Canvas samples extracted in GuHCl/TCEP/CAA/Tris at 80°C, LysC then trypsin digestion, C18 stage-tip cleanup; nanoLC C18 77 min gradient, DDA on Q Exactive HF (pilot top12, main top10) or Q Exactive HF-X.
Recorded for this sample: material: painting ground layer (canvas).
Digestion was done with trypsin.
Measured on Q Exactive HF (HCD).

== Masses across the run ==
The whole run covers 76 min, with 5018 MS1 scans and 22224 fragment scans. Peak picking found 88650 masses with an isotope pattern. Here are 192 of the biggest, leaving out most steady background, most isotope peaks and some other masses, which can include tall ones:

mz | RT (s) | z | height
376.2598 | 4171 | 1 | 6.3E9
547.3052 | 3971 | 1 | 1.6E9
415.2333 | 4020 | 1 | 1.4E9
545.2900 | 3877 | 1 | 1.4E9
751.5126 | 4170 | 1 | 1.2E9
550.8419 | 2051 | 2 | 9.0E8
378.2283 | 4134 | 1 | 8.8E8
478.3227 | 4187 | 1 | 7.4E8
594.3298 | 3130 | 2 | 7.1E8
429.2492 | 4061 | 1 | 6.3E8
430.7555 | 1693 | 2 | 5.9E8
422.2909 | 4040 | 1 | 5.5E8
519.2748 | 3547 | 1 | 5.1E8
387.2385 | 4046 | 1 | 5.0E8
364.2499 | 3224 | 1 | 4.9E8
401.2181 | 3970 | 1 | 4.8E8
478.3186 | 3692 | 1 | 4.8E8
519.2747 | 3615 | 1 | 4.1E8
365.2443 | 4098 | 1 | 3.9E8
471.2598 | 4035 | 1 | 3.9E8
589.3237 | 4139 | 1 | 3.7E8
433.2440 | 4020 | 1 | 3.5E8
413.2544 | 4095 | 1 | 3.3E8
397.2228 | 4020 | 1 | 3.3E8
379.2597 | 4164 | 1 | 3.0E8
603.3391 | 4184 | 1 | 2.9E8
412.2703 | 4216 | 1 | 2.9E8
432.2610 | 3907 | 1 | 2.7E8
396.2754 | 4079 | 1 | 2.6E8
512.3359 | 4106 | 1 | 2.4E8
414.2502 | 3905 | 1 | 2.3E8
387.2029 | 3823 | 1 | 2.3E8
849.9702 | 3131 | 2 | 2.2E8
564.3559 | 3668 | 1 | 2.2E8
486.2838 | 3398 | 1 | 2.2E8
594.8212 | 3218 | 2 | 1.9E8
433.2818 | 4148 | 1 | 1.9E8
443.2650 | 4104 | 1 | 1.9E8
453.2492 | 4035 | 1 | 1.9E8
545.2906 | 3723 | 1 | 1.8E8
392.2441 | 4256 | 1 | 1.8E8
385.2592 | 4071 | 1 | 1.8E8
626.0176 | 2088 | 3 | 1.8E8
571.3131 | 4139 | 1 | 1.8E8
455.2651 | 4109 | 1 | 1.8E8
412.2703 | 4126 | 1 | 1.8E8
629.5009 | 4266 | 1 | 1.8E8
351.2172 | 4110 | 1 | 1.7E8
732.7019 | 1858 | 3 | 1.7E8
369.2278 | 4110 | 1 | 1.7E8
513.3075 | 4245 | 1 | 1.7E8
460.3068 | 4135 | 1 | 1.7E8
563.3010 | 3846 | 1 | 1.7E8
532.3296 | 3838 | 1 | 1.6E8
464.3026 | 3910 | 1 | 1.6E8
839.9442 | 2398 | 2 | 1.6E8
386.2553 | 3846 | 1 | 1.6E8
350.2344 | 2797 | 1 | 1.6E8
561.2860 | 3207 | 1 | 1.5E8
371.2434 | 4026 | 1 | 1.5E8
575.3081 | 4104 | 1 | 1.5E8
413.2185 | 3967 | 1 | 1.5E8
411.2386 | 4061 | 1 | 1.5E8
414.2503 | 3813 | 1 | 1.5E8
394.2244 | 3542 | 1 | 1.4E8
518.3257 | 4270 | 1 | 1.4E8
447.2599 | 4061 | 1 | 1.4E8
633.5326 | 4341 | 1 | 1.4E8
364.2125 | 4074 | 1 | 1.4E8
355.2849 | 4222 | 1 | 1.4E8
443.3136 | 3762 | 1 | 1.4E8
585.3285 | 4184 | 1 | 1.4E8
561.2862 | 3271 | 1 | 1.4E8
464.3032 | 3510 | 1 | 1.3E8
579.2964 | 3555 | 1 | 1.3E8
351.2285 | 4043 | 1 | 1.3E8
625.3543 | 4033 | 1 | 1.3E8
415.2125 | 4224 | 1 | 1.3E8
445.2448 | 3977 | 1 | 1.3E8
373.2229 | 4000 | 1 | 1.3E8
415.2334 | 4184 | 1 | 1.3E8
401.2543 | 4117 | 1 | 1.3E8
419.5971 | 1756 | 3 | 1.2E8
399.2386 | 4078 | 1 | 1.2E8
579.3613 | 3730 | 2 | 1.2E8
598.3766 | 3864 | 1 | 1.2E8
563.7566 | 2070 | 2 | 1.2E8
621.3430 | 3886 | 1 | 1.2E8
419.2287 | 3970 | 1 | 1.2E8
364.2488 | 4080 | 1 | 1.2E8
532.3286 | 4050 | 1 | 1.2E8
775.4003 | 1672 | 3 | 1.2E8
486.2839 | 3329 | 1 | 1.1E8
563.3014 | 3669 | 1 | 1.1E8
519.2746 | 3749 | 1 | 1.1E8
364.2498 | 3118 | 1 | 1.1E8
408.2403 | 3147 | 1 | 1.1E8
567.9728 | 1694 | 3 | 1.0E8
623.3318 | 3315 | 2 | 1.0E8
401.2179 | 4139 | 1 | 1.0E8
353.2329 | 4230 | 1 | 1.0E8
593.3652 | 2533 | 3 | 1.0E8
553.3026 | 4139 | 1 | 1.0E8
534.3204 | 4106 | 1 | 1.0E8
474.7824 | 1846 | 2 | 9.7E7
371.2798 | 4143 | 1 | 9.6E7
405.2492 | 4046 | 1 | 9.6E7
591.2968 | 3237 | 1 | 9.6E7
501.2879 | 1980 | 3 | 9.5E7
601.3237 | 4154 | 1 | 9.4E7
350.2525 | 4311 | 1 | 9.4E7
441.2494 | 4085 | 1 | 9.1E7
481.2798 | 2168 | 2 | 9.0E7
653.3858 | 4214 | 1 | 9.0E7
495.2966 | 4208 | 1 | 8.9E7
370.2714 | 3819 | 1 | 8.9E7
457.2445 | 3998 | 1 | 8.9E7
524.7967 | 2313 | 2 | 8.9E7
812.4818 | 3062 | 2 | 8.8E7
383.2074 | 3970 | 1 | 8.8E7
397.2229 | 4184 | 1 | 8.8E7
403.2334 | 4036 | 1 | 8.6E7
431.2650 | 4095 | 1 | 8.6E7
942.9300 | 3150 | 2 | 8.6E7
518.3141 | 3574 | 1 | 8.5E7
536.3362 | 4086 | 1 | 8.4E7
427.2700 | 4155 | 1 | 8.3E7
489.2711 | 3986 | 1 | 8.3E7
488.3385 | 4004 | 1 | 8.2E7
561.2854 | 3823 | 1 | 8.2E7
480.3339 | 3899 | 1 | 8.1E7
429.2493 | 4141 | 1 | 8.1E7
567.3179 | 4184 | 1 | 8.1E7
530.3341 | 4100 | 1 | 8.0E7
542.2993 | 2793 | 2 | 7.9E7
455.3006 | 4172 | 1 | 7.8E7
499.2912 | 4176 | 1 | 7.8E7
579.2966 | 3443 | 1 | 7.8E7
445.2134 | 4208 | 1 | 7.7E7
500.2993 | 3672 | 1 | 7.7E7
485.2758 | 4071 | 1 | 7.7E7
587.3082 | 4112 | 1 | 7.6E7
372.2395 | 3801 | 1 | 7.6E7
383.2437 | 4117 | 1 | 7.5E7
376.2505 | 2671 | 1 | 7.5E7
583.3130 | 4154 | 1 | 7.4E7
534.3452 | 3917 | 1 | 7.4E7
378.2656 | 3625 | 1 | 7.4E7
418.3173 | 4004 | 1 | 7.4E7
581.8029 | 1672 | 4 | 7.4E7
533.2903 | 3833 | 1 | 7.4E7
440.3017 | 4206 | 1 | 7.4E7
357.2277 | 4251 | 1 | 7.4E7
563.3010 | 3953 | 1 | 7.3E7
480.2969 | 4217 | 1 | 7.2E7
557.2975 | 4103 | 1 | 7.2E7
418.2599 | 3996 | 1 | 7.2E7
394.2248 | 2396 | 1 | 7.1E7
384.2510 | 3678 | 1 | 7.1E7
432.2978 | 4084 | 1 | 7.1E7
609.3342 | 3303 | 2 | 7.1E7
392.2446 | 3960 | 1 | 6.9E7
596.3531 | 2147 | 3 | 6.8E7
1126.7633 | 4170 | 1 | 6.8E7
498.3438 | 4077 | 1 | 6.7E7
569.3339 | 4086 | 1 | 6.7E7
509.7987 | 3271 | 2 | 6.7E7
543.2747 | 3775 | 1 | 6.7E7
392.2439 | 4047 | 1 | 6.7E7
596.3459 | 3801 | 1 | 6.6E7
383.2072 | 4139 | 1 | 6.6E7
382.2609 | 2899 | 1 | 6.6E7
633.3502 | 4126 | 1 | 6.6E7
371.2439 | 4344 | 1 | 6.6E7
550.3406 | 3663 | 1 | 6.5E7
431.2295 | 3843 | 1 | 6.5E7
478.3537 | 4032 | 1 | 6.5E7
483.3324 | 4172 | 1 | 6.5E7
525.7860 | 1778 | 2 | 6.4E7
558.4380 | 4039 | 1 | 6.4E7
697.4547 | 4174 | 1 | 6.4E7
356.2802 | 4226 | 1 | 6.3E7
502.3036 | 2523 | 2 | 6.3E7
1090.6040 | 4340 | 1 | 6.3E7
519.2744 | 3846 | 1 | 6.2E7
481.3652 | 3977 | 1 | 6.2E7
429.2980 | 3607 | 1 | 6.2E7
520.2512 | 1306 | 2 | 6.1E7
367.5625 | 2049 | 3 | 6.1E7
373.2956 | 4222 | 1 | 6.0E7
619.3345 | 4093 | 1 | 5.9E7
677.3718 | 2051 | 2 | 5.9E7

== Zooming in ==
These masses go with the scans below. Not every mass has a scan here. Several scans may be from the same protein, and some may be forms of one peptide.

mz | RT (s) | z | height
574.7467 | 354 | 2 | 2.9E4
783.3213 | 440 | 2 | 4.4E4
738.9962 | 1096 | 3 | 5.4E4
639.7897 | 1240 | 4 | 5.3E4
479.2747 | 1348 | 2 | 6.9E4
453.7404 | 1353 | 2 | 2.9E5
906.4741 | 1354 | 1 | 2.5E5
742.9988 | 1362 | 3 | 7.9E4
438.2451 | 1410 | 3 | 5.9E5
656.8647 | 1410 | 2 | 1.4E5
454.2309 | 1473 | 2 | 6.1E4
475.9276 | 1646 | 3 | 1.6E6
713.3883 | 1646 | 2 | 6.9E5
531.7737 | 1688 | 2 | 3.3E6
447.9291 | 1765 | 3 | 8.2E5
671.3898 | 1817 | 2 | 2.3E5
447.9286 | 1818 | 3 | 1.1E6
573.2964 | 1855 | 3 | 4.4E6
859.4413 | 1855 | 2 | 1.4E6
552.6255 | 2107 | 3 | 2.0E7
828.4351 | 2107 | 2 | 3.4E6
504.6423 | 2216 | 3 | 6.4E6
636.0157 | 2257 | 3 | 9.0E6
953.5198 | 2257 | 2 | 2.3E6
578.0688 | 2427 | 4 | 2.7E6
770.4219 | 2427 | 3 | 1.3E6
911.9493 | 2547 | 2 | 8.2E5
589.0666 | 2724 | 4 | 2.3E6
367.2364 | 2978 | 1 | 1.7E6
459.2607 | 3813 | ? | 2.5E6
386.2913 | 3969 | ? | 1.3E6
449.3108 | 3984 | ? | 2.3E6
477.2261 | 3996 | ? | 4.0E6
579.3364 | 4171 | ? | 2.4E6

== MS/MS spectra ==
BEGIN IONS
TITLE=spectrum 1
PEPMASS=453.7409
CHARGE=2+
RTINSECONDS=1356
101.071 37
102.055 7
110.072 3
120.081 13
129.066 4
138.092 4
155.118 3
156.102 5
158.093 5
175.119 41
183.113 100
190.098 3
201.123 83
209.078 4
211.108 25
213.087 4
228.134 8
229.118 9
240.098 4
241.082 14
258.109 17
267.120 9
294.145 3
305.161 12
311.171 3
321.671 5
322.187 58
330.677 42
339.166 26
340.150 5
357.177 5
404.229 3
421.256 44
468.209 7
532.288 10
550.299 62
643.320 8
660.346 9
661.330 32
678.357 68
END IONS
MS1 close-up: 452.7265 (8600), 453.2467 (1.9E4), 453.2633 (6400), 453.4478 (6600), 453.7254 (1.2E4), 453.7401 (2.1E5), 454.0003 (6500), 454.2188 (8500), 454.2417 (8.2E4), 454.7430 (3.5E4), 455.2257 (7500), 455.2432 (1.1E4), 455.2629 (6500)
Best hit: EVQEVFR (confidence 0.99)
Source protein: Globulin-3A (LOC101290596, I6QQ39, Triticum aestivum)
Assignments: 101.07 -> imm. Q; 102.06 -> a1+; 120.08 -> imm. F; 158.09 -> y1-NH3+; 175.12 -> y1+; 201.12 -> a2+; 211.11 -> b2-H2O+; 228.13 -> int. VQ; 229.12 -> b2+; 240.10 -> int. QE-H2O; 258.11 -> int. QE; 305.16 -> y2-NH3+; 322.19 -> y2+; 330.68 -> y5-H2O++; 339.17 -> b3-H2O+; 340.15 -> b3-NH3+; 357.18 -> b3+; 404.23 -> y3-NH3+; 421.26 -> y3+; 468.21 -> b4-H2O+; 532.29 -> y4-H2O+; 550.30 -> y4+; 660.35 -> y5-H2O+; 661.33 -> y5-NH3+; 678.36 -> y5+

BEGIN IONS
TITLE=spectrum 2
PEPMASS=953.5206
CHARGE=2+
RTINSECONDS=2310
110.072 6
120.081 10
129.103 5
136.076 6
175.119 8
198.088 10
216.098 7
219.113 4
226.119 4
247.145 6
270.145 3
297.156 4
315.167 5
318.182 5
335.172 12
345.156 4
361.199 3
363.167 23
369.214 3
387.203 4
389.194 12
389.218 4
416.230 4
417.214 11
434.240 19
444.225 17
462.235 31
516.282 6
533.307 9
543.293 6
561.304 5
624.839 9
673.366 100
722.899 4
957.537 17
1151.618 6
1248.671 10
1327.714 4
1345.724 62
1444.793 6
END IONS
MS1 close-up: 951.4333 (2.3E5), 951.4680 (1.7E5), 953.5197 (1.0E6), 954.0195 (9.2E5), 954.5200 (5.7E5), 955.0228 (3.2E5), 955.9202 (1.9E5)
Best hit: GSAFVVPPGHPVVEIASSR (confidence 0.99)
Source protein: Globulin-3A (LOC101290596, I6QQ39, Triticum aestivum)
Assignments: 110.07 -> imm. H; 120.08 -> imm. F; 175.12 -> y1+; 198.09 -> b3-H2O+; 216.10 -> b3+; 219.11 -> int. AF; 247.15 -> int. FV; 318.18 -> int. AFV; 335.17 -> a4+; 345.16 -> b4-H2O+; 363.17 -> b4+; 389.19 -> int. PPGH; 434.24 -> a5+; 444.23 -> b5-H2O+; 462.24 -> b5+; 516.28 -> y5-NH3+; 533.31 -> y5+; 543.29 -> b6-H2O+; 561.30 -> b6+; 624.84 -> y12++; 673.37 -> y13++; 722.90 -> y14++; 957.54 -> y9+; 1151.62 -> y11+; 1248.67 -> y12+; 1327.71 -> y13-H2O+; 1345.72 -> y13+; 1444.79 -> y14+

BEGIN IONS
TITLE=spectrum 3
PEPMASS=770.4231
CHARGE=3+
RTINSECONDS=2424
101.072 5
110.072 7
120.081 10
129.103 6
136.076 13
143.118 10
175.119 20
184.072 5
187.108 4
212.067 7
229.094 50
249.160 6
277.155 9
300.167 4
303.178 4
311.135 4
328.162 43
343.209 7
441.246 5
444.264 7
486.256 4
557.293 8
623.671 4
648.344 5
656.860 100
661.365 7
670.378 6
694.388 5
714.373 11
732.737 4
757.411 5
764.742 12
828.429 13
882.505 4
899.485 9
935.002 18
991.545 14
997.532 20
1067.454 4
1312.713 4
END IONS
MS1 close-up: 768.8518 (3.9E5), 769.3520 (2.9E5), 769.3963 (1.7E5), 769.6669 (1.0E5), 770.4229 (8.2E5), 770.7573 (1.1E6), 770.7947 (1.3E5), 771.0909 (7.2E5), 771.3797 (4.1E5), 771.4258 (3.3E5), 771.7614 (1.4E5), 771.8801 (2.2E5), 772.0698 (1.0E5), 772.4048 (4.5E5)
Best hit: NNVIAK(+14.02)LDDPAQELAFGRPAR (confidence 0.90)
Source protein: Globulin-3A (LOC101290596, I6QQ39, Triticum aestivum)
Assignments: 101.07 -> imm. Q; 120.08 -> imm. F; 175.12 -> y1+; 212.07 -> b2-NH3+; 229.09 -> b2+; 300.17 -> a3+; 311.14 -> b3-NH3+; 328.16 -> b3+; 343.21 -> y3+; 441.25 -> b4+; 444.26 -> y8++; 486.26 -> int. K(+14.02)LDD; 648.34 -> y12-NH3++; 656.86 -> y12++; 661.37 -> y18+++; 694.39 -> y19+++; 714.37 -> y13++; 757.41 -> y7-NH3+; 764.74 -> precursor-NH3+++; 828.43 -> y15++; 882.51 -> b8+; 899.49 -> y16++; 935.00 -> y17++; 991.55 -> y18++; 997.53 -> b9+; 1312.71 -> y12+

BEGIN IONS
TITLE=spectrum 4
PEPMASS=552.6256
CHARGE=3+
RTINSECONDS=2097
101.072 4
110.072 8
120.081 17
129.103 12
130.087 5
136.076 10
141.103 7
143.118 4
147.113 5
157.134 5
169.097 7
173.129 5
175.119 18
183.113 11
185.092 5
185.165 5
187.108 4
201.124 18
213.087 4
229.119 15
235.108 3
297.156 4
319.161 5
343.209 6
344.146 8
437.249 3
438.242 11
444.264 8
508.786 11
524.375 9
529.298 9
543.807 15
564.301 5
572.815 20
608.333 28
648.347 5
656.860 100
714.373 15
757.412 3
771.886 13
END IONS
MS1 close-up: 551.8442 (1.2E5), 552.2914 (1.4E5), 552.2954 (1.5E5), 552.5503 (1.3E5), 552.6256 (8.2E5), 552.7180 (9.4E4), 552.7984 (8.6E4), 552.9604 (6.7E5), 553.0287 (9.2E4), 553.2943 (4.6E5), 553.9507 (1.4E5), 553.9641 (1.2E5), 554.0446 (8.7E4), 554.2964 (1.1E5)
Compared with scan 3, this peptide measures about 653.39 Da lighter. Recurring here: scan 3's y1+, y3+, y8++, y12++ and y13++. Shifted by that mass: that scan's b8+ to 229.12 (b2+ here), b9+ to 344.15 (b3+ here).
Best hit: LDDPAQELAFGRPAR (confidence 0.99)
Source protein: Globulin-3A (LOC101290596, I6QQ39, Triticum aestivum)
Assignments: 101.07 -> imm. Q; 120.08 -> imm. F; 141.10 -> int. PA-CO; 169.10 -> int. PA; 175.12 -> y1+; 185.09 -> int. DP-CO; 201.12 -> a2+; 213.09 -> int. DP; 229.12 -> b2+; 297.16 -> int. PAQ; 343.21 -> y3+; 344.15 -> b3+; 438.24 -> y12+++; 444.26 -> y8++; 508.79 -> y9++; 564.30 -> y10-NH3++; 572.82 -> y10++; 608.33 -> y11++; 648.35 -> y12-NH3++; 656.86 -> y12++; 714.37 -> y13++; 757.41 -> y7-NH3+; 771.89 -> y14++

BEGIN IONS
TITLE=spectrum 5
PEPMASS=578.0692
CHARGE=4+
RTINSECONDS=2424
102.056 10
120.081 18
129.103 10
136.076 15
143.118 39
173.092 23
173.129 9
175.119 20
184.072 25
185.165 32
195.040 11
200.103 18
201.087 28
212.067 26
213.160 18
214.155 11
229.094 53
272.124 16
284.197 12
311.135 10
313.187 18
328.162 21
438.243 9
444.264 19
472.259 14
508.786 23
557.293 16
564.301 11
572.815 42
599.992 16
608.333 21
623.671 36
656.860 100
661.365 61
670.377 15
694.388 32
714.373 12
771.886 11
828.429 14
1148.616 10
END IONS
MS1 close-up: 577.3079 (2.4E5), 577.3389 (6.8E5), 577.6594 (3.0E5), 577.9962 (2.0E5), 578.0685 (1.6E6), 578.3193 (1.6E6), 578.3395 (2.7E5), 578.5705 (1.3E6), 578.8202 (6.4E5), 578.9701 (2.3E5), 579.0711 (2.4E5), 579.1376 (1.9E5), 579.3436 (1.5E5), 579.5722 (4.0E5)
Same neutral mass as scan 3, at another charge and at about the same time. The peaks in common include that scan's b3+, y1+, y8++, y12++, y13++, y15++, y18+++ and y19+++.
Best hit: NNVIAK(+14.02)LDDPAQELAFGRPAR (confidence 0.85); alternatively anything else (confidence 0.15)
Source protein: Globulin-3A (LOC101290596, I6QQ39, Triticum aestivum)
Assignments: 102.06 -> imm. E; 120.08 -> imm. F; 175.12 -> y1+; 185.17 -> int. VI-CO; 200.10 -> int. AQ; 212.07 -> b2-NH3+; 213.16 -> int. VI; 214.16 -> int. AK(+14.02); 229.09 -> b2+; 284.20 -> int. VIA; 311.14 -> b3-NH3+; 328.16 -> b3+; 438.24 -> y12+++; 444.26 -> y8++; 508.79 -> y9++; 564.30 -> y10-NH3++; 572.82 -> y10++; 599.99 -> y16+++; 608.33 -> y11++; 623.67 -> y17+++; 656.86 -> y12++; 661.37 -> y18+++; 694.39 -> y19+++; 714.37 -> y13++; 771.89 -> y14++; 828.43 -> y15++

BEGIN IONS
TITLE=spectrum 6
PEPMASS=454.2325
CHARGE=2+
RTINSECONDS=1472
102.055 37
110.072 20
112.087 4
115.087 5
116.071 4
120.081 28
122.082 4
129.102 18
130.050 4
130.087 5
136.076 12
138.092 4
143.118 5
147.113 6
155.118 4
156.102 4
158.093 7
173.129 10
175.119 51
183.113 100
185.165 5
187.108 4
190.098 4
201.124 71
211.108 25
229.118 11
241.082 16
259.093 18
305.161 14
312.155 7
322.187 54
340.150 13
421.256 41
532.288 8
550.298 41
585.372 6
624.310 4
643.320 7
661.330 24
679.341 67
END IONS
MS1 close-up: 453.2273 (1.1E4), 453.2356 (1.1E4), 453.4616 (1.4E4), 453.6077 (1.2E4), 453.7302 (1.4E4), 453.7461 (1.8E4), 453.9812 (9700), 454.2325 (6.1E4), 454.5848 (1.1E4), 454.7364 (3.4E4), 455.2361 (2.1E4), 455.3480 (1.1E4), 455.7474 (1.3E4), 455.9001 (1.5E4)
Against scan 1, the neutral mass is about 0.98 Da heavier. The peaks in common include scan 1's b2+, y1+, y2+, y3+ and y4+. Shifted by that mass: that scan's y5+ to 679.34.
Best hit: EVQ(+0.98)EVFR (confidence 0.99)
Source protein: Globulin-3A (LOC101290596, I6QQ39, Triticum aestivum)
Assignments: 102.06 -> a1+; 112.09 -> imm. R-NH3; 120.08 -> imm. F; 158.09 -> y1-NH3+; 175.12 -> y1+; 201.12 -> a2+; 211.11 -> b2-H2O+; 229.12 -> b2+; 241.08 -> int. Q(+0.98)E-H2O; 259.09 -> int. Q(+0.98)E; 305.16 -> y2-NH3+; 322.19 -> y2+; 340.15 -> b3-H2O+; 421.26 -> y3+; 532.29 -> y4-H2O+; 550.30 -> y4+; 661.33 -> y5-H2O+; 679.34 -> y5+

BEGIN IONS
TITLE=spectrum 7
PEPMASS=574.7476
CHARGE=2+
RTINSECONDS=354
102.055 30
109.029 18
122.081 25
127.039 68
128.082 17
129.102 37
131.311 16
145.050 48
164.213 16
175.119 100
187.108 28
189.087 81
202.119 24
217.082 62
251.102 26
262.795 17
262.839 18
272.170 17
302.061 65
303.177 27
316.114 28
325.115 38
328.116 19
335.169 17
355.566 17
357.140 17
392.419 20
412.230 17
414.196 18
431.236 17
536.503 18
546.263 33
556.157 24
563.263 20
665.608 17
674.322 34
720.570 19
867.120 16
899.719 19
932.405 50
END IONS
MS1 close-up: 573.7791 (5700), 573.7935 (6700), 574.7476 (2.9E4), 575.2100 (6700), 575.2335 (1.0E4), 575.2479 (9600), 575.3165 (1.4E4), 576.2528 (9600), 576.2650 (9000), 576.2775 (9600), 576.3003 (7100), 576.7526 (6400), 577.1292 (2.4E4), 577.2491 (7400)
Best hit: SEEEQDQQR (confidence 0.99)
Source protein: Globulin-3A (LOC101290596, I6QQ39, Triticum aestivum)
Assignments: 102.06 -> imm. E; 175.12 -> y1+; 189.09 -> a2+; 217.08 -> b2+; 303.18 -> y2+; 328.12 -> b3-H2O+; 431.24 -> y3+; 546.26 -> y4+; 674.32 -> y5+; 932.41 -> y7+

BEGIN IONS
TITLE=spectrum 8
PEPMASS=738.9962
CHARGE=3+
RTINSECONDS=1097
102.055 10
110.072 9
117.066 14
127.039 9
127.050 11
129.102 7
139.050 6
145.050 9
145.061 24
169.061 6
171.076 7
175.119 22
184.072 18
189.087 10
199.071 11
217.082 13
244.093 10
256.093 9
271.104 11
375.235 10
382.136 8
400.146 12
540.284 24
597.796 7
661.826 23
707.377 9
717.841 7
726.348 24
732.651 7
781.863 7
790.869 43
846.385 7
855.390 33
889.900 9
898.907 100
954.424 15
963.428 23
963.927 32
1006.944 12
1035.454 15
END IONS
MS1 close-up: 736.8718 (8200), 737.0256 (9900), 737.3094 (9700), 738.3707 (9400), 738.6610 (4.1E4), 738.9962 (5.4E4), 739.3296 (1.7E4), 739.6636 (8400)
Best hit: GSGSESEEEQDQQRYETVR with an M+1 precursor (confidence 0.99)
Source protein: Globulin-3A (LOC101290596, I6QQ39, Triticum aestivum)
Assignments: 102.06 -> imm. E; 117.07 -> a2+; 127.05 -> b2-H2O+; 145.06 -> b2+; 175.12 -> y1+; 184.07 -> b3-H2O+; 189.09 -> int. SE-CO; 199.07 -> int. SE-H2O; 217.08 -> int. SE; 244.09 -> int. QD; 271.10 -> b4-H2O+; 375.24 -> y3+; 400.15 -> b5-H2O+; 540.28 -> y8++; 597.80 -> y9++; 661.83 -> y10++; 717.84 -> y11-NH3++; 726.35 -> y11++; 732.65 -> precursor-H2O+++; 781.86 -> y12-H2O++; 790.87 -> y12++; 846.39 -> y13-H2O++; 855.39 -> y13++; 889.90 -> y14-H2O++; 898.91 -> y14++; 954.42 -> y15-H2O++; 963.43 -> y15++; 963.93 -> y15++ isotope; 1006.94 -> y16++; 1035.45 -> y17++

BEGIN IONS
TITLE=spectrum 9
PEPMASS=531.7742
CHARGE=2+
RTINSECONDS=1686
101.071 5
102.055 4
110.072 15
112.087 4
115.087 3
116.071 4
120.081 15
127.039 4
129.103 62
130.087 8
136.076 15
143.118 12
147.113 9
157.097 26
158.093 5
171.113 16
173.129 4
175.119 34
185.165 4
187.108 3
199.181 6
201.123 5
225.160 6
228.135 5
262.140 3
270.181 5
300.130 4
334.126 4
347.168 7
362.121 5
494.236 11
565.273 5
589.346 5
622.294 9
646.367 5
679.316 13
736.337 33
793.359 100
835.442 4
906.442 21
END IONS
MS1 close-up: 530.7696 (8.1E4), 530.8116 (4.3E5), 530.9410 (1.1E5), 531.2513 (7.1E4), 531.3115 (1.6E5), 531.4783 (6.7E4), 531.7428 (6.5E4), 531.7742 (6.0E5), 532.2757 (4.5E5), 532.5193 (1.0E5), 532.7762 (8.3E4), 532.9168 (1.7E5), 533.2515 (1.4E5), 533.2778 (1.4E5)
Best hit: GVLGGGGAFGDR (confidence 0.99)
Source protein: Oleosin (LOC123185892, A0A3B6B2X3, Triticum aestivum)
Assignments: 112.09 -> imm. R-NH3; 120.08 -> imm. F; 129.10 -> a2+; 143.12 -> int. LG-CO; 157.10 -> b2+; 158.09 -> y1-NH3+; 171.11 -> int. LG; 175.12 -> y1+; 228.14 -> int. LGG; 270.18 -> b3+; 347.17 -> y3+; 494.24 -> y4+; 565.27 -> y5+; 622.29 -> y6+; 679.32 -> y7+; 736.34 -> y8+; 793.36 -> y9+; 906.44 -> y10+

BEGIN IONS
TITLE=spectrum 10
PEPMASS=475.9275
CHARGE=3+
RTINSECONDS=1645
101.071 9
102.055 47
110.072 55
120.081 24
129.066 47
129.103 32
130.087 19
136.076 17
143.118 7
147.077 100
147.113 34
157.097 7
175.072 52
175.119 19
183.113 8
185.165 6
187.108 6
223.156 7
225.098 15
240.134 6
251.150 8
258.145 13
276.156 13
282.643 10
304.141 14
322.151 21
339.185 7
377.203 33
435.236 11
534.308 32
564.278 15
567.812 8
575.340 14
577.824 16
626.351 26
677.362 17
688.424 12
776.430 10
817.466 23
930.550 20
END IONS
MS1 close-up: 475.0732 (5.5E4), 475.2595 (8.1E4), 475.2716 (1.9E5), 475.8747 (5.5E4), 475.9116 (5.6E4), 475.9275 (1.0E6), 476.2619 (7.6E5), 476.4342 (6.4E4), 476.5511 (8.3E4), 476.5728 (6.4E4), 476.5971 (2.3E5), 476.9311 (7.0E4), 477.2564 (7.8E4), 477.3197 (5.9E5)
Best hit: SSPSHIELVVTEK (confidence 0.99)
Source protein: Large ribosomal subunit protein uL22A (RPL17A, P05740, Saccharomyces cerevisiae) (or a close relative)
Assignments: 102.06 -> imm. E; 110.07 -> imm. H; 129.10 -> y1-H2O+; 130.09 -> y1-NH3+; 147.08 -> a2+; 147.11 -> y1+; 175.07 -> b2+; 223.16 -> int. HI-CO; 225.10 -> int. SH; 251.15 -> int. HI; 258.15 -> y2-H2O+; 276.16 -> y2+; 304.14 -> int. PSH-H2O; 322.15 -> int. PSH; 377.20 -> y3+; 435.24 -> int. PSHI; 534.31 -> y9++; 564.28 -> int. PSHIE; 575.34 -> y5+; 577.82 -> y10++; 626.35 -> y11++; 677.36 -> int. PSHIEL; 688.42 -> y6+; 817.47 -> y7+; 930.55 -> y8+

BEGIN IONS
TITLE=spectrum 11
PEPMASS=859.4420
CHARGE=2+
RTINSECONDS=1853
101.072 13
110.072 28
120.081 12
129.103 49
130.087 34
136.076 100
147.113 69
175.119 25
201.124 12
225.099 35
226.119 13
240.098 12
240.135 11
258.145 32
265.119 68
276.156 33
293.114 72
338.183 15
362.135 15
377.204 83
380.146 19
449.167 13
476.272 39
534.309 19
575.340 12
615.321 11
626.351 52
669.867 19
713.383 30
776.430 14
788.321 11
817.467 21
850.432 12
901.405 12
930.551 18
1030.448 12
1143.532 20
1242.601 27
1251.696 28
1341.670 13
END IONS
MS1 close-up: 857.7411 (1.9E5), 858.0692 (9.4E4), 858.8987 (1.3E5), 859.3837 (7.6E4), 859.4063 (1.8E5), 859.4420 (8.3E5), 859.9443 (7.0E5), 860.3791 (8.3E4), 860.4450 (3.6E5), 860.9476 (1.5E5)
Relative to scan 10, this peptide measures about 292.11 Da heavier. Recurring here: scan 10's y1+, y2+, y3+, y5+, y7+, y8+, y9++ and y11++.
Best hit: YESSPSHIELVVTEK (confidence 0.99)
Source protein: Large ribosomal subunit protein uL22A (RPL17A, P05740, Saccharomyces cerevisiae) (or a close relative)
Assignments: 110.07 -> imm. H; 129.10 -> y1-H2O+; 130.09 -> y1-NH3+; 136.08 -> imm. Y; 147.11 -> y1+; 201.12 -> int. VT; 225.10 -> int. SH; 258.15 -> y2-H2O+; 265.12 -> a2+; 276.16 -> y2+; 293.11 -> b2+; 338.18 -> int. SHI; 362.14 -> b3-H2O+; 377.20 -> y3+; 380.15 -> b3+; 449.17 -> b4-H2O+; 476.27 -> y4+; 534.31 -> y9++; 575.34 -> y5+; 626.35 -> y11++; 669.87 -> y12++; 713.38 -> y13++; 788.32 -> b7+; 817.47 -> y7+; 850.43 -> precursor-H2O++; 901.41 -> b8+; 930.55 -> y8+; 1030.45 -> b9+; 1143.53 -> b10+; 1242.60 -> b11+; 1251.70 -> y11+; 1341.67 -> b12+

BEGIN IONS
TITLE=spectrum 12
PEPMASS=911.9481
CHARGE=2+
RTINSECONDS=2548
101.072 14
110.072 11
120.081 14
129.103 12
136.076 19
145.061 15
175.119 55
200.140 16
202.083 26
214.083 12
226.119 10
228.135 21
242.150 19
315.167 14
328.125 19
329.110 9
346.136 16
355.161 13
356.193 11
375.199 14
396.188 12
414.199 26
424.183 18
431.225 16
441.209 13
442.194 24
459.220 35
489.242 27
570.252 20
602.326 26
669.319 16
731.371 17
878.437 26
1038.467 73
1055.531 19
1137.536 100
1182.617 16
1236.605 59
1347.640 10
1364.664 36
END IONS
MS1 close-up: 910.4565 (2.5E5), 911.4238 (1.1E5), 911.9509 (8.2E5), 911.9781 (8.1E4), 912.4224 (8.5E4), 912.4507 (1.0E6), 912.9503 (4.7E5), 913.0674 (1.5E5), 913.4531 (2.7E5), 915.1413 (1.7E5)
Best hit: GSSNLQVVC(+57.02)FEINAER (confidence 0.99)
Source protein: Globulin-3A (LOC101290596, I6QQ39, Triticum aestivum)
Assignments: 101.07 -> imm. Q; 120.08 -> imm. F; 145.06 -> b2+; 175.12 -> y1+; 200.14 -> int. NL-CO; 202.08 -> int. SN; 214.08 -> b3-H2O+; 228.14 -> int. NL; 242.15 -> int. LQ; 315.17 -> int. SNL; 328.13 -> b4-H2O+; 329.11 -> b4-NH3+; 346.14 -> b4+; 356.19 -> int. NLQ; 375.20 -> y3+; 431.23 -> a5+; 441.21 -> b5-H2O+; 442.19 -> b5-NH3+; 459.22 -> b5+; 489.24 -> y4+; 570.25 -> b6-NH3+; 602.33 -> y5+; 669.32 -> b7-NH3+; 731.37 -> y6+; 878.44 -> y7+; 1038.47 -> y8+; 1137.54 -> y9+; 1236.61 -> y10+; 1347.64 -> y11-NH3+; 1364.66 -> y11+

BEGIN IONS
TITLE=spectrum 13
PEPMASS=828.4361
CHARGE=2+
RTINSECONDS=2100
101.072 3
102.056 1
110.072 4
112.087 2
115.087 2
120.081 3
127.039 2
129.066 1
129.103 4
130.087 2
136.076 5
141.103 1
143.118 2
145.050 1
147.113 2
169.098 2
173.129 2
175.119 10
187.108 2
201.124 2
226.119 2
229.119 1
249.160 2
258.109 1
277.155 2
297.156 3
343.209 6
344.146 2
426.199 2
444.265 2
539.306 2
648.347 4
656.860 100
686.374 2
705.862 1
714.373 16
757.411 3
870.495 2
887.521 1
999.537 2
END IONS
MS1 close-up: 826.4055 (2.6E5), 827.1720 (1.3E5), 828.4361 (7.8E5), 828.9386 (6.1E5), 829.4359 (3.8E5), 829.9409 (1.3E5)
The same neutral mass as scan 4, at another charge and at about the same time. Recurring here: scan 4's b2+, b3+, y1+, y3+, y8++, y12++ and y13++.
Best hit: LDDPAQELAFGRPAR (confidence 0.90)
Source protein: Globulin-3A (LOC101290596, I6QQ39, Triticum aestivum)
Assignments: 101.07 -> imm. Q; 102.06 -> imm. E; 112.09 -> imm. R-NH3; 120.08 -> imm. F; 141.10 -> int. PA-CO; 169.10 -> int. PA; 175.12 -> y1+; 201.12 -> a2+; 229.12 -> b2+; 258.11 -> int. QE; 297.16 -> int. PAQ; 343.21 -> y3+; 344.15 -> b3+; 426.20 -> int. PAQE; 444.27 -> y8++; 539.31 -> y5-NH3+; 648.35 -> y12-NH3++; 656.86 -> y12++; 686.37 -> y6-NH3+; 705.86 -> b13++; 714.37 -> y13++; 757.41 -> y7-NH3+; 870.50 -> y8-NH3+; 887.52 -> y8+; 999.54 -> y9-NH3+

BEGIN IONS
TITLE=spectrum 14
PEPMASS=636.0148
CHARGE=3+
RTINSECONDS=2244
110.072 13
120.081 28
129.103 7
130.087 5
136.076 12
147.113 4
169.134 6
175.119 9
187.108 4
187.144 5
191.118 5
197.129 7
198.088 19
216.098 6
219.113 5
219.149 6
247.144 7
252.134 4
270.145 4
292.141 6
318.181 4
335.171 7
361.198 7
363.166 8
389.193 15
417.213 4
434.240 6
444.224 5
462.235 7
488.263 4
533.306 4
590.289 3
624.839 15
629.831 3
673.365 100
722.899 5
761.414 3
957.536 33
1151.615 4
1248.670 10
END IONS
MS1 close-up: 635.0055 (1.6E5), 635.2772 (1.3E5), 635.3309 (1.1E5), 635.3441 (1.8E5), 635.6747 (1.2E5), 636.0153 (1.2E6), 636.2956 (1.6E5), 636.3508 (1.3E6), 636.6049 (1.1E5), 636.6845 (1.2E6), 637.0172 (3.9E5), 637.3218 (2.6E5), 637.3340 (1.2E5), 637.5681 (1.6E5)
The same neutral mass as scan 2, at another charge. The peaks in common include scan 2's y1+, y5+, y9+, y11+, y12+, y12++, y13++ and y14++.
Best hit: GSAFVVPPGHPVVEIASSR (confidence 0.99)
Source protein: Globulin-3A (LOC101290596, I6QQ39, Triticum aestivum)
Assignments: 110.07 -> imm. H; 120.08 -> imm. F; 169.13 -> int. VP-CO; 175.12 -> y1+; 191.12 -> int. AF-CO; 197.13 -> int. VP; 198.09 -> b3-H2O+; 216.10 -> b3+; 219.11 -> int. AF; 219.15 -> int. FV-CO; 247.14 -> int. FV; 252.13 -> int. PPG; 292.14 -> int. PGH; 318.18 -> int. AFV; 335.17 -> a4+; 363.17 -> b4+; 389.19 -> int. PPGH; 434.24 -> a5+; 444.22 -> b5-H2O+; 462.24 -> b5+; 488.26 -> int. PGHPV; 533.31 -> y5+; 624.84 -> y12++; 673.37 -> y13++; 722.90 -> y14++; 761.41 -> y7+; 957.54 -> y9+; 1151.62 -> y11+; 1248.67 -> y12+

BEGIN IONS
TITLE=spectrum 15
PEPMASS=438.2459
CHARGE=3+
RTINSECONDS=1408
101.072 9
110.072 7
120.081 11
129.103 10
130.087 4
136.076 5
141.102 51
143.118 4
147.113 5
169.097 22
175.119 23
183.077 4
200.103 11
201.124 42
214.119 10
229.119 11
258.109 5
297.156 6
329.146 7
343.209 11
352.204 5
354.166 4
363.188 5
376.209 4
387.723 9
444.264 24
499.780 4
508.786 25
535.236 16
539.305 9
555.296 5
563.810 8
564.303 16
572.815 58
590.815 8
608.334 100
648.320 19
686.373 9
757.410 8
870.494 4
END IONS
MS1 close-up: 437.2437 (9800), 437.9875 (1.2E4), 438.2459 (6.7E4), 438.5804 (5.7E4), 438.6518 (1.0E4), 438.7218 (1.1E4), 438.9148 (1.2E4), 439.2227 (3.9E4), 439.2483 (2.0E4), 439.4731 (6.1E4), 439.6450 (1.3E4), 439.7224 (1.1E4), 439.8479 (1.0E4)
Relative to scan 4, the neutral mass is about 343.14 Da lighter. The peaks in common include scan 4's y1+, y3+, y8++, y9++, y10++ and y11++.
Best hit: PAQELAFGRPAR (confidence 0.99)
Source protein: Globulin-3A (LOC101290596, I6QQ39, Triticum aestivum)
Assignments: 101.07 -> imm. Q; 120.08 -> imm. F; 141.10 -> a2+; 169.10 -> b2+; 175.12 -> y1+; 200.10 -> int. AQ; 258.11 -> int. QE; 297.16 -> b3+; 329.15 -> int. AQE; 343.21 -> y3+; 352.20 -> y6++; 387.72 -> y7++; 444.26 -> y8++; 499.78 -> y9-H2O++; 508.79 -> y9++; 539.31 -> y5-NH3+; 563.81 -> y10-H2O++; 564.30 -> y10-NH3++; 572.82 -> y10++; 608.33 -> y11++; 686.37 -> y6-NH3+; 757.41 -> y7-NH3+; 870.49 -> y8-NH3+

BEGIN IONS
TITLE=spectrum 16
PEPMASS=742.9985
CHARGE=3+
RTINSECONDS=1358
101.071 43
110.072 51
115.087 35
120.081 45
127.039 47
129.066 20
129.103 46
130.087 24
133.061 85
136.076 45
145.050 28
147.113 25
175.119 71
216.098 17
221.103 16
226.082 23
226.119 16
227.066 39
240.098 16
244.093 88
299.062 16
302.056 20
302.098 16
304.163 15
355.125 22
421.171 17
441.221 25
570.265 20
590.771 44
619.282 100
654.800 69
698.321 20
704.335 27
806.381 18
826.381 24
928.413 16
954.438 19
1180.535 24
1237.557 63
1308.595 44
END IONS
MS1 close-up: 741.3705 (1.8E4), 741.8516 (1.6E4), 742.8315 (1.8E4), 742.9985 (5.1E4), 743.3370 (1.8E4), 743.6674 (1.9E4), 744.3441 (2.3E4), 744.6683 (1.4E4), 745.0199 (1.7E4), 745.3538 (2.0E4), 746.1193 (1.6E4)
Best hit: DQQDEGFVAGPEQQQEHER (confidence 0.99)
Source protein: Globulin-3A (LOC101290596, I6QQ39, Triticum aestivum)
Assignments: 101.07 -> imm. Q; 110.07 -> imm. H; 120.08 -> imm. F; 129.07 -> int. AG; 175.12 -> y1+; 216.10 -> a2+; 226.08 -> b2-H2O+; 226.12 -> int. AGP; 227.07 -> b2-NH3+; 244.09 -> b2+; 302.10 -> int. DEG; 304.16 -> y2+; 355.13 -> b3-NH3+; 441.22 -> y3+; 570.27 -> y4+; 590.77 -> y9++; 619.28 -> y10++; 654.80 -> y11++; 698.32 -> y5+; 704.34 -> y12++; 806.38 -> y14++; 826.38 -> y6+; 928.41 -> y16++; 954.44 -> y7+; 1180.54 -> y9+; 1237.56 -> y10+; 1308.60 -> y11+

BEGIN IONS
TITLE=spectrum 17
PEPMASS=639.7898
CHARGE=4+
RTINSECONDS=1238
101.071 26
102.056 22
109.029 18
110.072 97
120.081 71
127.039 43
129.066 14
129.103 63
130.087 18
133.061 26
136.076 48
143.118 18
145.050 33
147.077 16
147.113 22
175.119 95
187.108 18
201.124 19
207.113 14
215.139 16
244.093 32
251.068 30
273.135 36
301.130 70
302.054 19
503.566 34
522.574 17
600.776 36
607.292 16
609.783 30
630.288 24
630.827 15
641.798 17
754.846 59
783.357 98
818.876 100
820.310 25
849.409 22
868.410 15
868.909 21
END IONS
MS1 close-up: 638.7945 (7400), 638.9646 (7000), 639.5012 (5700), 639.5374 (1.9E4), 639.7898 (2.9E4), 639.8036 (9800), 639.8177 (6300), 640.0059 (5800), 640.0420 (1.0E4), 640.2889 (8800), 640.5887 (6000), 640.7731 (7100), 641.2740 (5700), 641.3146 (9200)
Best hit: DQQDEGFVAGPEQQQEHERGDR with an M+1 precursor (confidence 0.90)
Source protein: Globulin-3A (LOC101290596, I6QQ39, Triticum aestivum)
Assignments: 101.07 -> imm. Q; 102.06 -> imm. E; 110.07 -> imm. H; 120.08 -> imm. F; 129.07 -> int. AG; 175.12 -> y1+; 244.09 -> b2+; 503.57 -> y12+++; 522.57 -> y13+++; 641.80 -> y10++; 754.85 -> y12++; 783.36 -> y13++; 818.88 -> y14++; 820.31 -> b7+; 868.41 -> y15++; 868.91 -> y15++ isotope

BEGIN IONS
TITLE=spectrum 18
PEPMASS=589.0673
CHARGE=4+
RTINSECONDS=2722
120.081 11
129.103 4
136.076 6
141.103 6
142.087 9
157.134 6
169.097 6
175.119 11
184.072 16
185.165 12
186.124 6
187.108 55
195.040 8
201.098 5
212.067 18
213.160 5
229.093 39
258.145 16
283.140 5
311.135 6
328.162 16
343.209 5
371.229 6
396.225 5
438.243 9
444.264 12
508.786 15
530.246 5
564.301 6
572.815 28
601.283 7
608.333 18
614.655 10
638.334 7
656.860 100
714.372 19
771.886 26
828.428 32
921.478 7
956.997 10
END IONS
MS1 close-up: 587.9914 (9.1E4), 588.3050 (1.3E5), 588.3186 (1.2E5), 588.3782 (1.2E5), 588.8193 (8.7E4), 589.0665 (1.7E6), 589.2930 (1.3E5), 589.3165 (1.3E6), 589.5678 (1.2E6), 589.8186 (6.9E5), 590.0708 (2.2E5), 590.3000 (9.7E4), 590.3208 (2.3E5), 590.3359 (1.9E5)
Relative to scan 5, this peptide measures about 43.99 Da heavier. Shared peaks include scan 5's y9++, y10++, y11++, y12++, y12+++, y13++, y14++ and y15++. Moved by the same mass, divided by the ion's charge: scan 5's y16+++ to 614.66, y17+++ to 638.33.
Best hit: NNVIAK(+58.01)LDDPAQELAFGRPAR (confidence 0.75); alternatively anything else (confidence 0.25)
Source protein: Globulin-3A (LOC101290596, I6QQ39, Triticum aestivum), if the peptide is right
Assignments: 120.08 -> imm. F; 141.10 -> int. PA-CO; 169.10 -> int. PA; 175.12 -> y1+; 185.17 -> int. VI-CO; 201.10 -> a2+; 212.07 -> b2-NH3+; 213.16 -> int. VI; 229.09 -> b2+; 258.15 -> int. AK(+58.01); 311.14 -> b3-NH3+; 328.16 -> b3+; 343.21 -> y3+; 371.23 -> int. IAK(+58.01); 438.24 -> y12+++; 444.26 -> y8++; 508.79 -> y9++; 530.25 -> int. K(+58.01)LDD; 564.30 -> y10-NH3++; 572.82 -> y10++; 608.33 -> y11++; 614.66 -> y16+++; 638.33 -> y17+++; 656.86 -> y12++; 714.37 -> y13++; 771.89 -> y14++; 828.43 -> y15++; 921.48 -> y16++; 957.00 -> y17++

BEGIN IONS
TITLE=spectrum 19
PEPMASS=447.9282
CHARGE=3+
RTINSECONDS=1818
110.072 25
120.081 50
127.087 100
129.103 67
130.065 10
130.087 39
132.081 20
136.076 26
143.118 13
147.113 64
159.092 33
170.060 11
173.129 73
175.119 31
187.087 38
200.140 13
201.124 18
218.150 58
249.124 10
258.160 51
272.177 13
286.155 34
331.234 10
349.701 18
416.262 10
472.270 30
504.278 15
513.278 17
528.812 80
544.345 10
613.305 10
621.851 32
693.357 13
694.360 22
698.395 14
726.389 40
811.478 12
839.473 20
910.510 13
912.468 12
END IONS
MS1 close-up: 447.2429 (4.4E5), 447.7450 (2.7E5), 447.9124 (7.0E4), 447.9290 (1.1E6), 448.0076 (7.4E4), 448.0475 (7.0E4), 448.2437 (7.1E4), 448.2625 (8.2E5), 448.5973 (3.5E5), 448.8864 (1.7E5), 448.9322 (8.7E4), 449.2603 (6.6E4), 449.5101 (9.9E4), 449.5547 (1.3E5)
Best hit: VWLAGRN(+0.98)NVIAK (confidence 0.85); alternatively VWLAGRNN(+0.98)VIAK (confidence 0.10)
These differ only in where the modification sits.
Source protein: Globulin-3A (LOC101290596, I6QQ39, Triticum aestivum)
Assignments for the first candidate: 129.10 -> y1-H2O+; 130.09 -> y1-NH3+; 147.11 -> y1+; 159.09 -> imm. W; 200.14 -> y2-H2O+; 201.12 -> y2-NH3+; 218.15 -> y2+; 258.16 -> a2+; 286.16 -> b2+; 331.23 -> y3+; 472.27 -> y9++; 528.81 -> y10++; 544.35 -> y5+; 621.85 -> y11++; 912.47 -> b8+

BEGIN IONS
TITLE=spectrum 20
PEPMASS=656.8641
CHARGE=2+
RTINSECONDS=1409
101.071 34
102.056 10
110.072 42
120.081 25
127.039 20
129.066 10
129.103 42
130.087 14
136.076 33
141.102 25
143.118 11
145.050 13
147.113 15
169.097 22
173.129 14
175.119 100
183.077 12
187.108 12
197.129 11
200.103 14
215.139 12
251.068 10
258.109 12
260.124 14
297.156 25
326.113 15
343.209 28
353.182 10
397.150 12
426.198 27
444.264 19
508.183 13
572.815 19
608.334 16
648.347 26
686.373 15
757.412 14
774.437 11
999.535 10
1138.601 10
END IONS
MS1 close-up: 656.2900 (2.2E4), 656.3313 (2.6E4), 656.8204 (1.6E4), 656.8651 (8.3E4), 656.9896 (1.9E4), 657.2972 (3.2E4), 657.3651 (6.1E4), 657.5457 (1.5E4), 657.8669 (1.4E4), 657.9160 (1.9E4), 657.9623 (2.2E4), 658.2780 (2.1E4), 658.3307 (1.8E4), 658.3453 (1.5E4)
The same neutral mass as scan 15, in a different charge state and at about the same time. Shared peaks include that scan's b2+, b3+, y1+, y3+, y8++, y10++ and y11++.
Best hit: PAQELAFGRPAR (confidence 0.99)
Source protein: Globulin-3A (LOC101290596, I6QQ39, Triticum aestivum)
Assignments: 101.07 -> imm. Q; 102.06 -> imm. E; 120.08 -> imm. F; 141.10 -> a2+; 169.10 -> b2+; 175.12 -> y1+; 200.10 -> int. AQ; 258.11 -> int. QE; 297.16 -> b3+; 343.21 -> y3+; 426.20 -> b4+; 444.26 -> y8++; 572.82 -> y10++; 608.33 -> y11++; 648.35 -> precursor-NH3++; 686.37 -> y6-NH3+; 757.41 -> y7-NH3+; 774.44 -> y7+; 999.54 -> y9-NH3+; 1138.60 -> b11+

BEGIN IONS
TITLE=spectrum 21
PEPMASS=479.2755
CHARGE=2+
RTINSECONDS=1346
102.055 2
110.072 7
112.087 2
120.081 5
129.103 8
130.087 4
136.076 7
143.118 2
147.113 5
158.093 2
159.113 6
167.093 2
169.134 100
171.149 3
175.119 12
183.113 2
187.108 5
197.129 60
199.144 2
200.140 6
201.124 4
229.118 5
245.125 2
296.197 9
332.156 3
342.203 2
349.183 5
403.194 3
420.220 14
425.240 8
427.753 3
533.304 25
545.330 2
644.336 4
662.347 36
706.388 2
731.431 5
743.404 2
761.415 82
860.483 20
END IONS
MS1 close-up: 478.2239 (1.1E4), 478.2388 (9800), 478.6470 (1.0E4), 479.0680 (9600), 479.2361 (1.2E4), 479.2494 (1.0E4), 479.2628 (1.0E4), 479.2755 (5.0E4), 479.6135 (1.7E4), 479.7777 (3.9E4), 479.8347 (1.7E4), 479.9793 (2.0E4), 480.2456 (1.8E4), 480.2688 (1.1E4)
Compared with scan 14, the neutral mass is about 948.49 Da lighter. Recurring here: that scan's y1+, y5+ and y7+.
Best hit: PVVEIASSR (confidence 0.99)
Source protein: Globulin-3A (LOC101290596, I6QQ39, Triticum aestivum)
Assignments: 102.06 -> imm. E; 112.09 -> imm. R-NH3; 158.09 -> y1-NH3+; 169.13 -> a2+; 171.15 -> int. VV-CO; 175.12 -> y1+; 197.13 -> b2+; 199.14 -> int. VV; 201.12 -> int. VE-CO; 229.12 -> int. VE; 245.13 -> y2-NH3+; 296.20 -> b3+; 332.16 -> y3-NH3+; 342.20 -> int. VEI; 349.18 -> y3+; 403.19 -> y4-NH3+; 420.22 -> y4+; 425.24 -> b4+; 533.30 -> y5+; 644.34 -> y6-H2O+; 662.35 -> y6+; 743.40 -> y7-H2O+; 761.42 -> y7+; 860.48 -> y8+

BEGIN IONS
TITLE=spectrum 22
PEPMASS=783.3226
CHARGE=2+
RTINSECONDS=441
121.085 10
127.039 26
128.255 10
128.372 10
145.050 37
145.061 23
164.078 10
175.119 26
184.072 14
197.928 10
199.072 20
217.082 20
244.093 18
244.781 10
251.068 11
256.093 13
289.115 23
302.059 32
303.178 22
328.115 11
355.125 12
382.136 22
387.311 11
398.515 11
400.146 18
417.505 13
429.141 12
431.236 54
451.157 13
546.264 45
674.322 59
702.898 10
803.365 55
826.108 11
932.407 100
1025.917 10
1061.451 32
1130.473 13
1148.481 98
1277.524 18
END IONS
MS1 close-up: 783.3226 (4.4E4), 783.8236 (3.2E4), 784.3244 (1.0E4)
Against scan 7, this peptide measures about 417.15 Da heavier. The peaks in common include that scan's y1+, y2+, y3+, y4+, y5+ and y7+.
Best hit: GSGSESEEEQDQQR (confidence 0.99)
Source protein: Globulin-3A (LOC101290596, I6QQ39, Triticum aestivum)
Assignments: 145.06 -> b2+; 175.12 -> y1+; 184.07 -> b3-H2O+; 199.07 -> int. SE-H2O; 217.08 -> int. SE; 244.09 -> int. QD; 289.12 -> b4+; 303.18 -> y2+; 400.15 -> b5-H2O+; 431.24 -> y3+; 546.26 -> y4+; 674.32 -> y5+; 803.37 -> y6+; 932.41 -> y7+; 1061.45 -> y8+; 1130.47 -> y9-H2O+; 1148.48 -> y9+; 1277.52 -> y10+

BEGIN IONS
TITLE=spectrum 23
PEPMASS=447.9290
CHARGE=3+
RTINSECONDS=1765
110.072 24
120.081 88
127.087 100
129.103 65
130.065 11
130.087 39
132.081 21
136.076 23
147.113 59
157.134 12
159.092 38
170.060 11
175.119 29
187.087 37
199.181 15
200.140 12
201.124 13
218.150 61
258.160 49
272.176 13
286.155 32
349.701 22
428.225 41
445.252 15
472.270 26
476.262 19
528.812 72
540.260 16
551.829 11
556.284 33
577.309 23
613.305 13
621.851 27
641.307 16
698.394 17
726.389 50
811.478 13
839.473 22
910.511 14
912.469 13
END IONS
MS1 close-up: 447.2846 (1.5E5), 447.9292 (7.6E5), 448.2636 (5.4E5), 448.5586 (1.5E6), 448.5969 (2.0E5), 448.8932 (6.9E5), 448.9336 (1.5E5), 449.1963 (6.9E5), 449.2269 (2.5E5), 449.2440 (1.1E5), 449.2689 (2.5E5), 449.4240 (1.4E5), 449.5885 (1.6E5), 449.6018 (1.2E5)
Best hit: VWLAGRN(+0.98)NVIAK (confidence 0.50); alternatively VWLAGRNN(+0.98)VIAK (confidence 0.50)
These differ only in where the modification sits.
Source protein: Globulin-3A (LOC101290596, I6QQ39, Triticum aestivum)
Assignments for the first candidate: 129.10 -> y1-H2O+; 130.09 -> y1-NH3+; 147.11 -> y1+; 159.09 -> imm. W; 200.14 -> y2-H2O+; 201.12 -> y2-NH3+; 218.15 -> y2+; 258.16 -> a2+; 286.16 -> b2+; 472.27 -> y9++; 528.81 -> y10++; 621.85 -> y11++; 912.47 -> b8+

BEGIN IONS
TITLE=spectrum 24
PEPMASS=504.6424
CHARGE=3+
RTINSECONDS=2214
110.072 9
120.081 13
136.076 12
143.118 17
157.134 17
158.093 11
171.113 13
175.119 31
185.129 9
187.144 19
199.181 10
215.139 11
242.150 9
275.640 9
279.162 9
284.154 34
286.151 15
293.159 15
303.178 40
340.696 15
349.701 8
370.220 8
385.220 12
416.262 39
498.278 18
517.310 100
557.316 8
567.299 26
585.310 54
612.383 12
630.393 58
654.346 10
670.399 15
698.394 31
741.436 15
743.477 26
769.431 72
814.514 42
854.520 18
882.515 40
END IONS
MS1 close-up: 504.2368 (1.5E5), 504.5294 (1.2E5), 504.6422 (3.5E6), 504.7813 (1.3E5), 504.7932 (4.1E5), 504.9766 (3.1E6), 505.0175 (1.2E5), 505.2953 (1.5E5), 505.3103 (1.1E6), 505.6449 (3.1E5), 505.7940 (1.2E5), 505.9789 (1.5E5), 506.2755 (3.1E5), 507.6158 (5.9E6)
Best hit: no reliable match

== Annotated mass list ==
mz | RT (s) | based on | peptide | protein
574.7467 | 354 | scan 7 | SEEEQDQQR | Globulin-3A (I6QQ39)
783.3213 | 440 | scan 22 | GSGSESEEEQDQQR | Globulin-3A (I6QQ39)
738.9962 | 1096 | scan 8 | GSGSESEEEQDQQRYETVR with an M+1 precursor | Globulin-3A (I6QQ39)
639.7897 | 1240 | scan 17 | DQQDEGFVAGPEQQQEHERGDR with an M+1 precursor | Globulin-3A (I6QQ39)
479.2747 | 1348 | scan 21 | PVVEIASSR | Globulin-3A (I6QQ39)
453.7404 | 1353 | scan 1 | EVQEVFR | Globulin-3A (I6QQ39)
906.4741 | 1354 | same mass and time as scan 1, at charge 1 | EVQEVFR | Globulin-3A (I6QQ39)
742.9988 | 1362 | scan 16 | DQQDEGFVAGPEQQQEHER | Globulin-3A (I6QQ39)
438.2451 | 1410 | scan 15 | PAQELAFGRPAR | Globulin-3A (I6QQ39)
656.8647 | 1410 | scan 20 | PAQELAFGRPAR | Globulin-3A (I6QQ39)
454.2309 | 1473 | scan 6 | EVQ(+0.98)EVFR | Globulin-3A (I6QQ39)
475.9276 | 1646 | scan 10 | SSPSHIELVVTEK | RPL17A (or a close relative)
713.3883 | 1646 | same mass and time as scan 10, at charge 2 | SSPSHIELVVTEK | RPL17A (or a close relative)
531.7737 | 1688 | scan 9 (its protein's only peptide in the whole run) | GVLGGGGAFGDR | Oleosin (A0A3B6B2X3) (rests on one peptide)
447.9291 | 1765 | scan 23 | VWLAGRN(+0.98)NVIAK (site uncertain) | Globulin-3A (I6QQ39)
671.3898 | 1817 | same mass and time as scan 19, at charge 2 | VWLAGRN(+0.98)NVIAK (site uncertain) | Globulin-3A (I6QQ39)
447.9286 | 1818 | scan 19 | VWLAGRN(+0.98)NVIAK (site uncertain) | Globulin-3A (I6QQ39)
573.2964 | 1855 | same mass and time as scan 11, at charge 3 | YESSPSHIELVVTEK | RPL17A (or a close relative)
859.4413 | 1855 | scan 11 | YESSPSHIELVVTEK | RPL17A (or a close relative)
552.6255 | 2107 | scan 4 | LDDPAQELAFGRPAR | Globulin-3A (I6QQ39)
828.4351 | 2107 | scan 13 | LDDPAQELAFGRPAR | Globulin-3A (I6QQ39)
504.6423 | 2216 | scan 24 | no label | -
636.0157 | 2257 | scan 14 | GSAFVVPPGHPVVEIASSR | Globulin-3A (I6QQ39)
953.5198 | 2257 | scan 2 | GSAFVVPPGHPVVEIASSR | Globulin-3A (I6QQ39)
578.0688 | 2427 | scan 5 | NNVIAK(+14.02)LDDPAQELAFGRPAR | Globulin-3A (I6QQ39)
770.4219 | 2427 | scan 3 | NNVIAK(+14.02)LDDPAQELAFGRPAR | Globulin-3A (I6QQ39)
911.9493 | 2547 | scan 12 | GSSNLQVVC(+57.02)FEINAER | Globulin-3A (I6QQ39)
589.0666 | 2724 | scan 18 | NNVIAK(+58.01)LDDPAQELAFGRPAR (uncertain) | Globulin-3A (I6QQ39), if the peptide is right
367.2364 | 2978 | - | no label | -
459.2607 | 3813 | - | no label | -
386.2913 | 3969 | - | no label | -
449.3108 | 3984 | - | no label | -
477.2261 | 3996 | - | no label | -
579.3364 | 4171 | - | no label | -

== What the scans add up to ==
- Scans 1, 2, 3, 4, 5, 6, 7, 8, 12, 13, 14, 15, 16, 17, 19, 20, 21, 22 and 23: 13 peptides of Globulin-3A (LOC101290596, I6QQ39, Triticum aestivum). These scans cover residues 446-464, 470-504, 508-541 and 544-565 of its 588 residues. Scan 18 may belong here too.
- Scans 10 and 11: 2 peptides of Large ribosomal subunit protein uL22A (RPL17A, P05740, Saccharomyces cerevisiae). These scans cover residues 139-153 of its 184 residues. Each could also come from a close relative.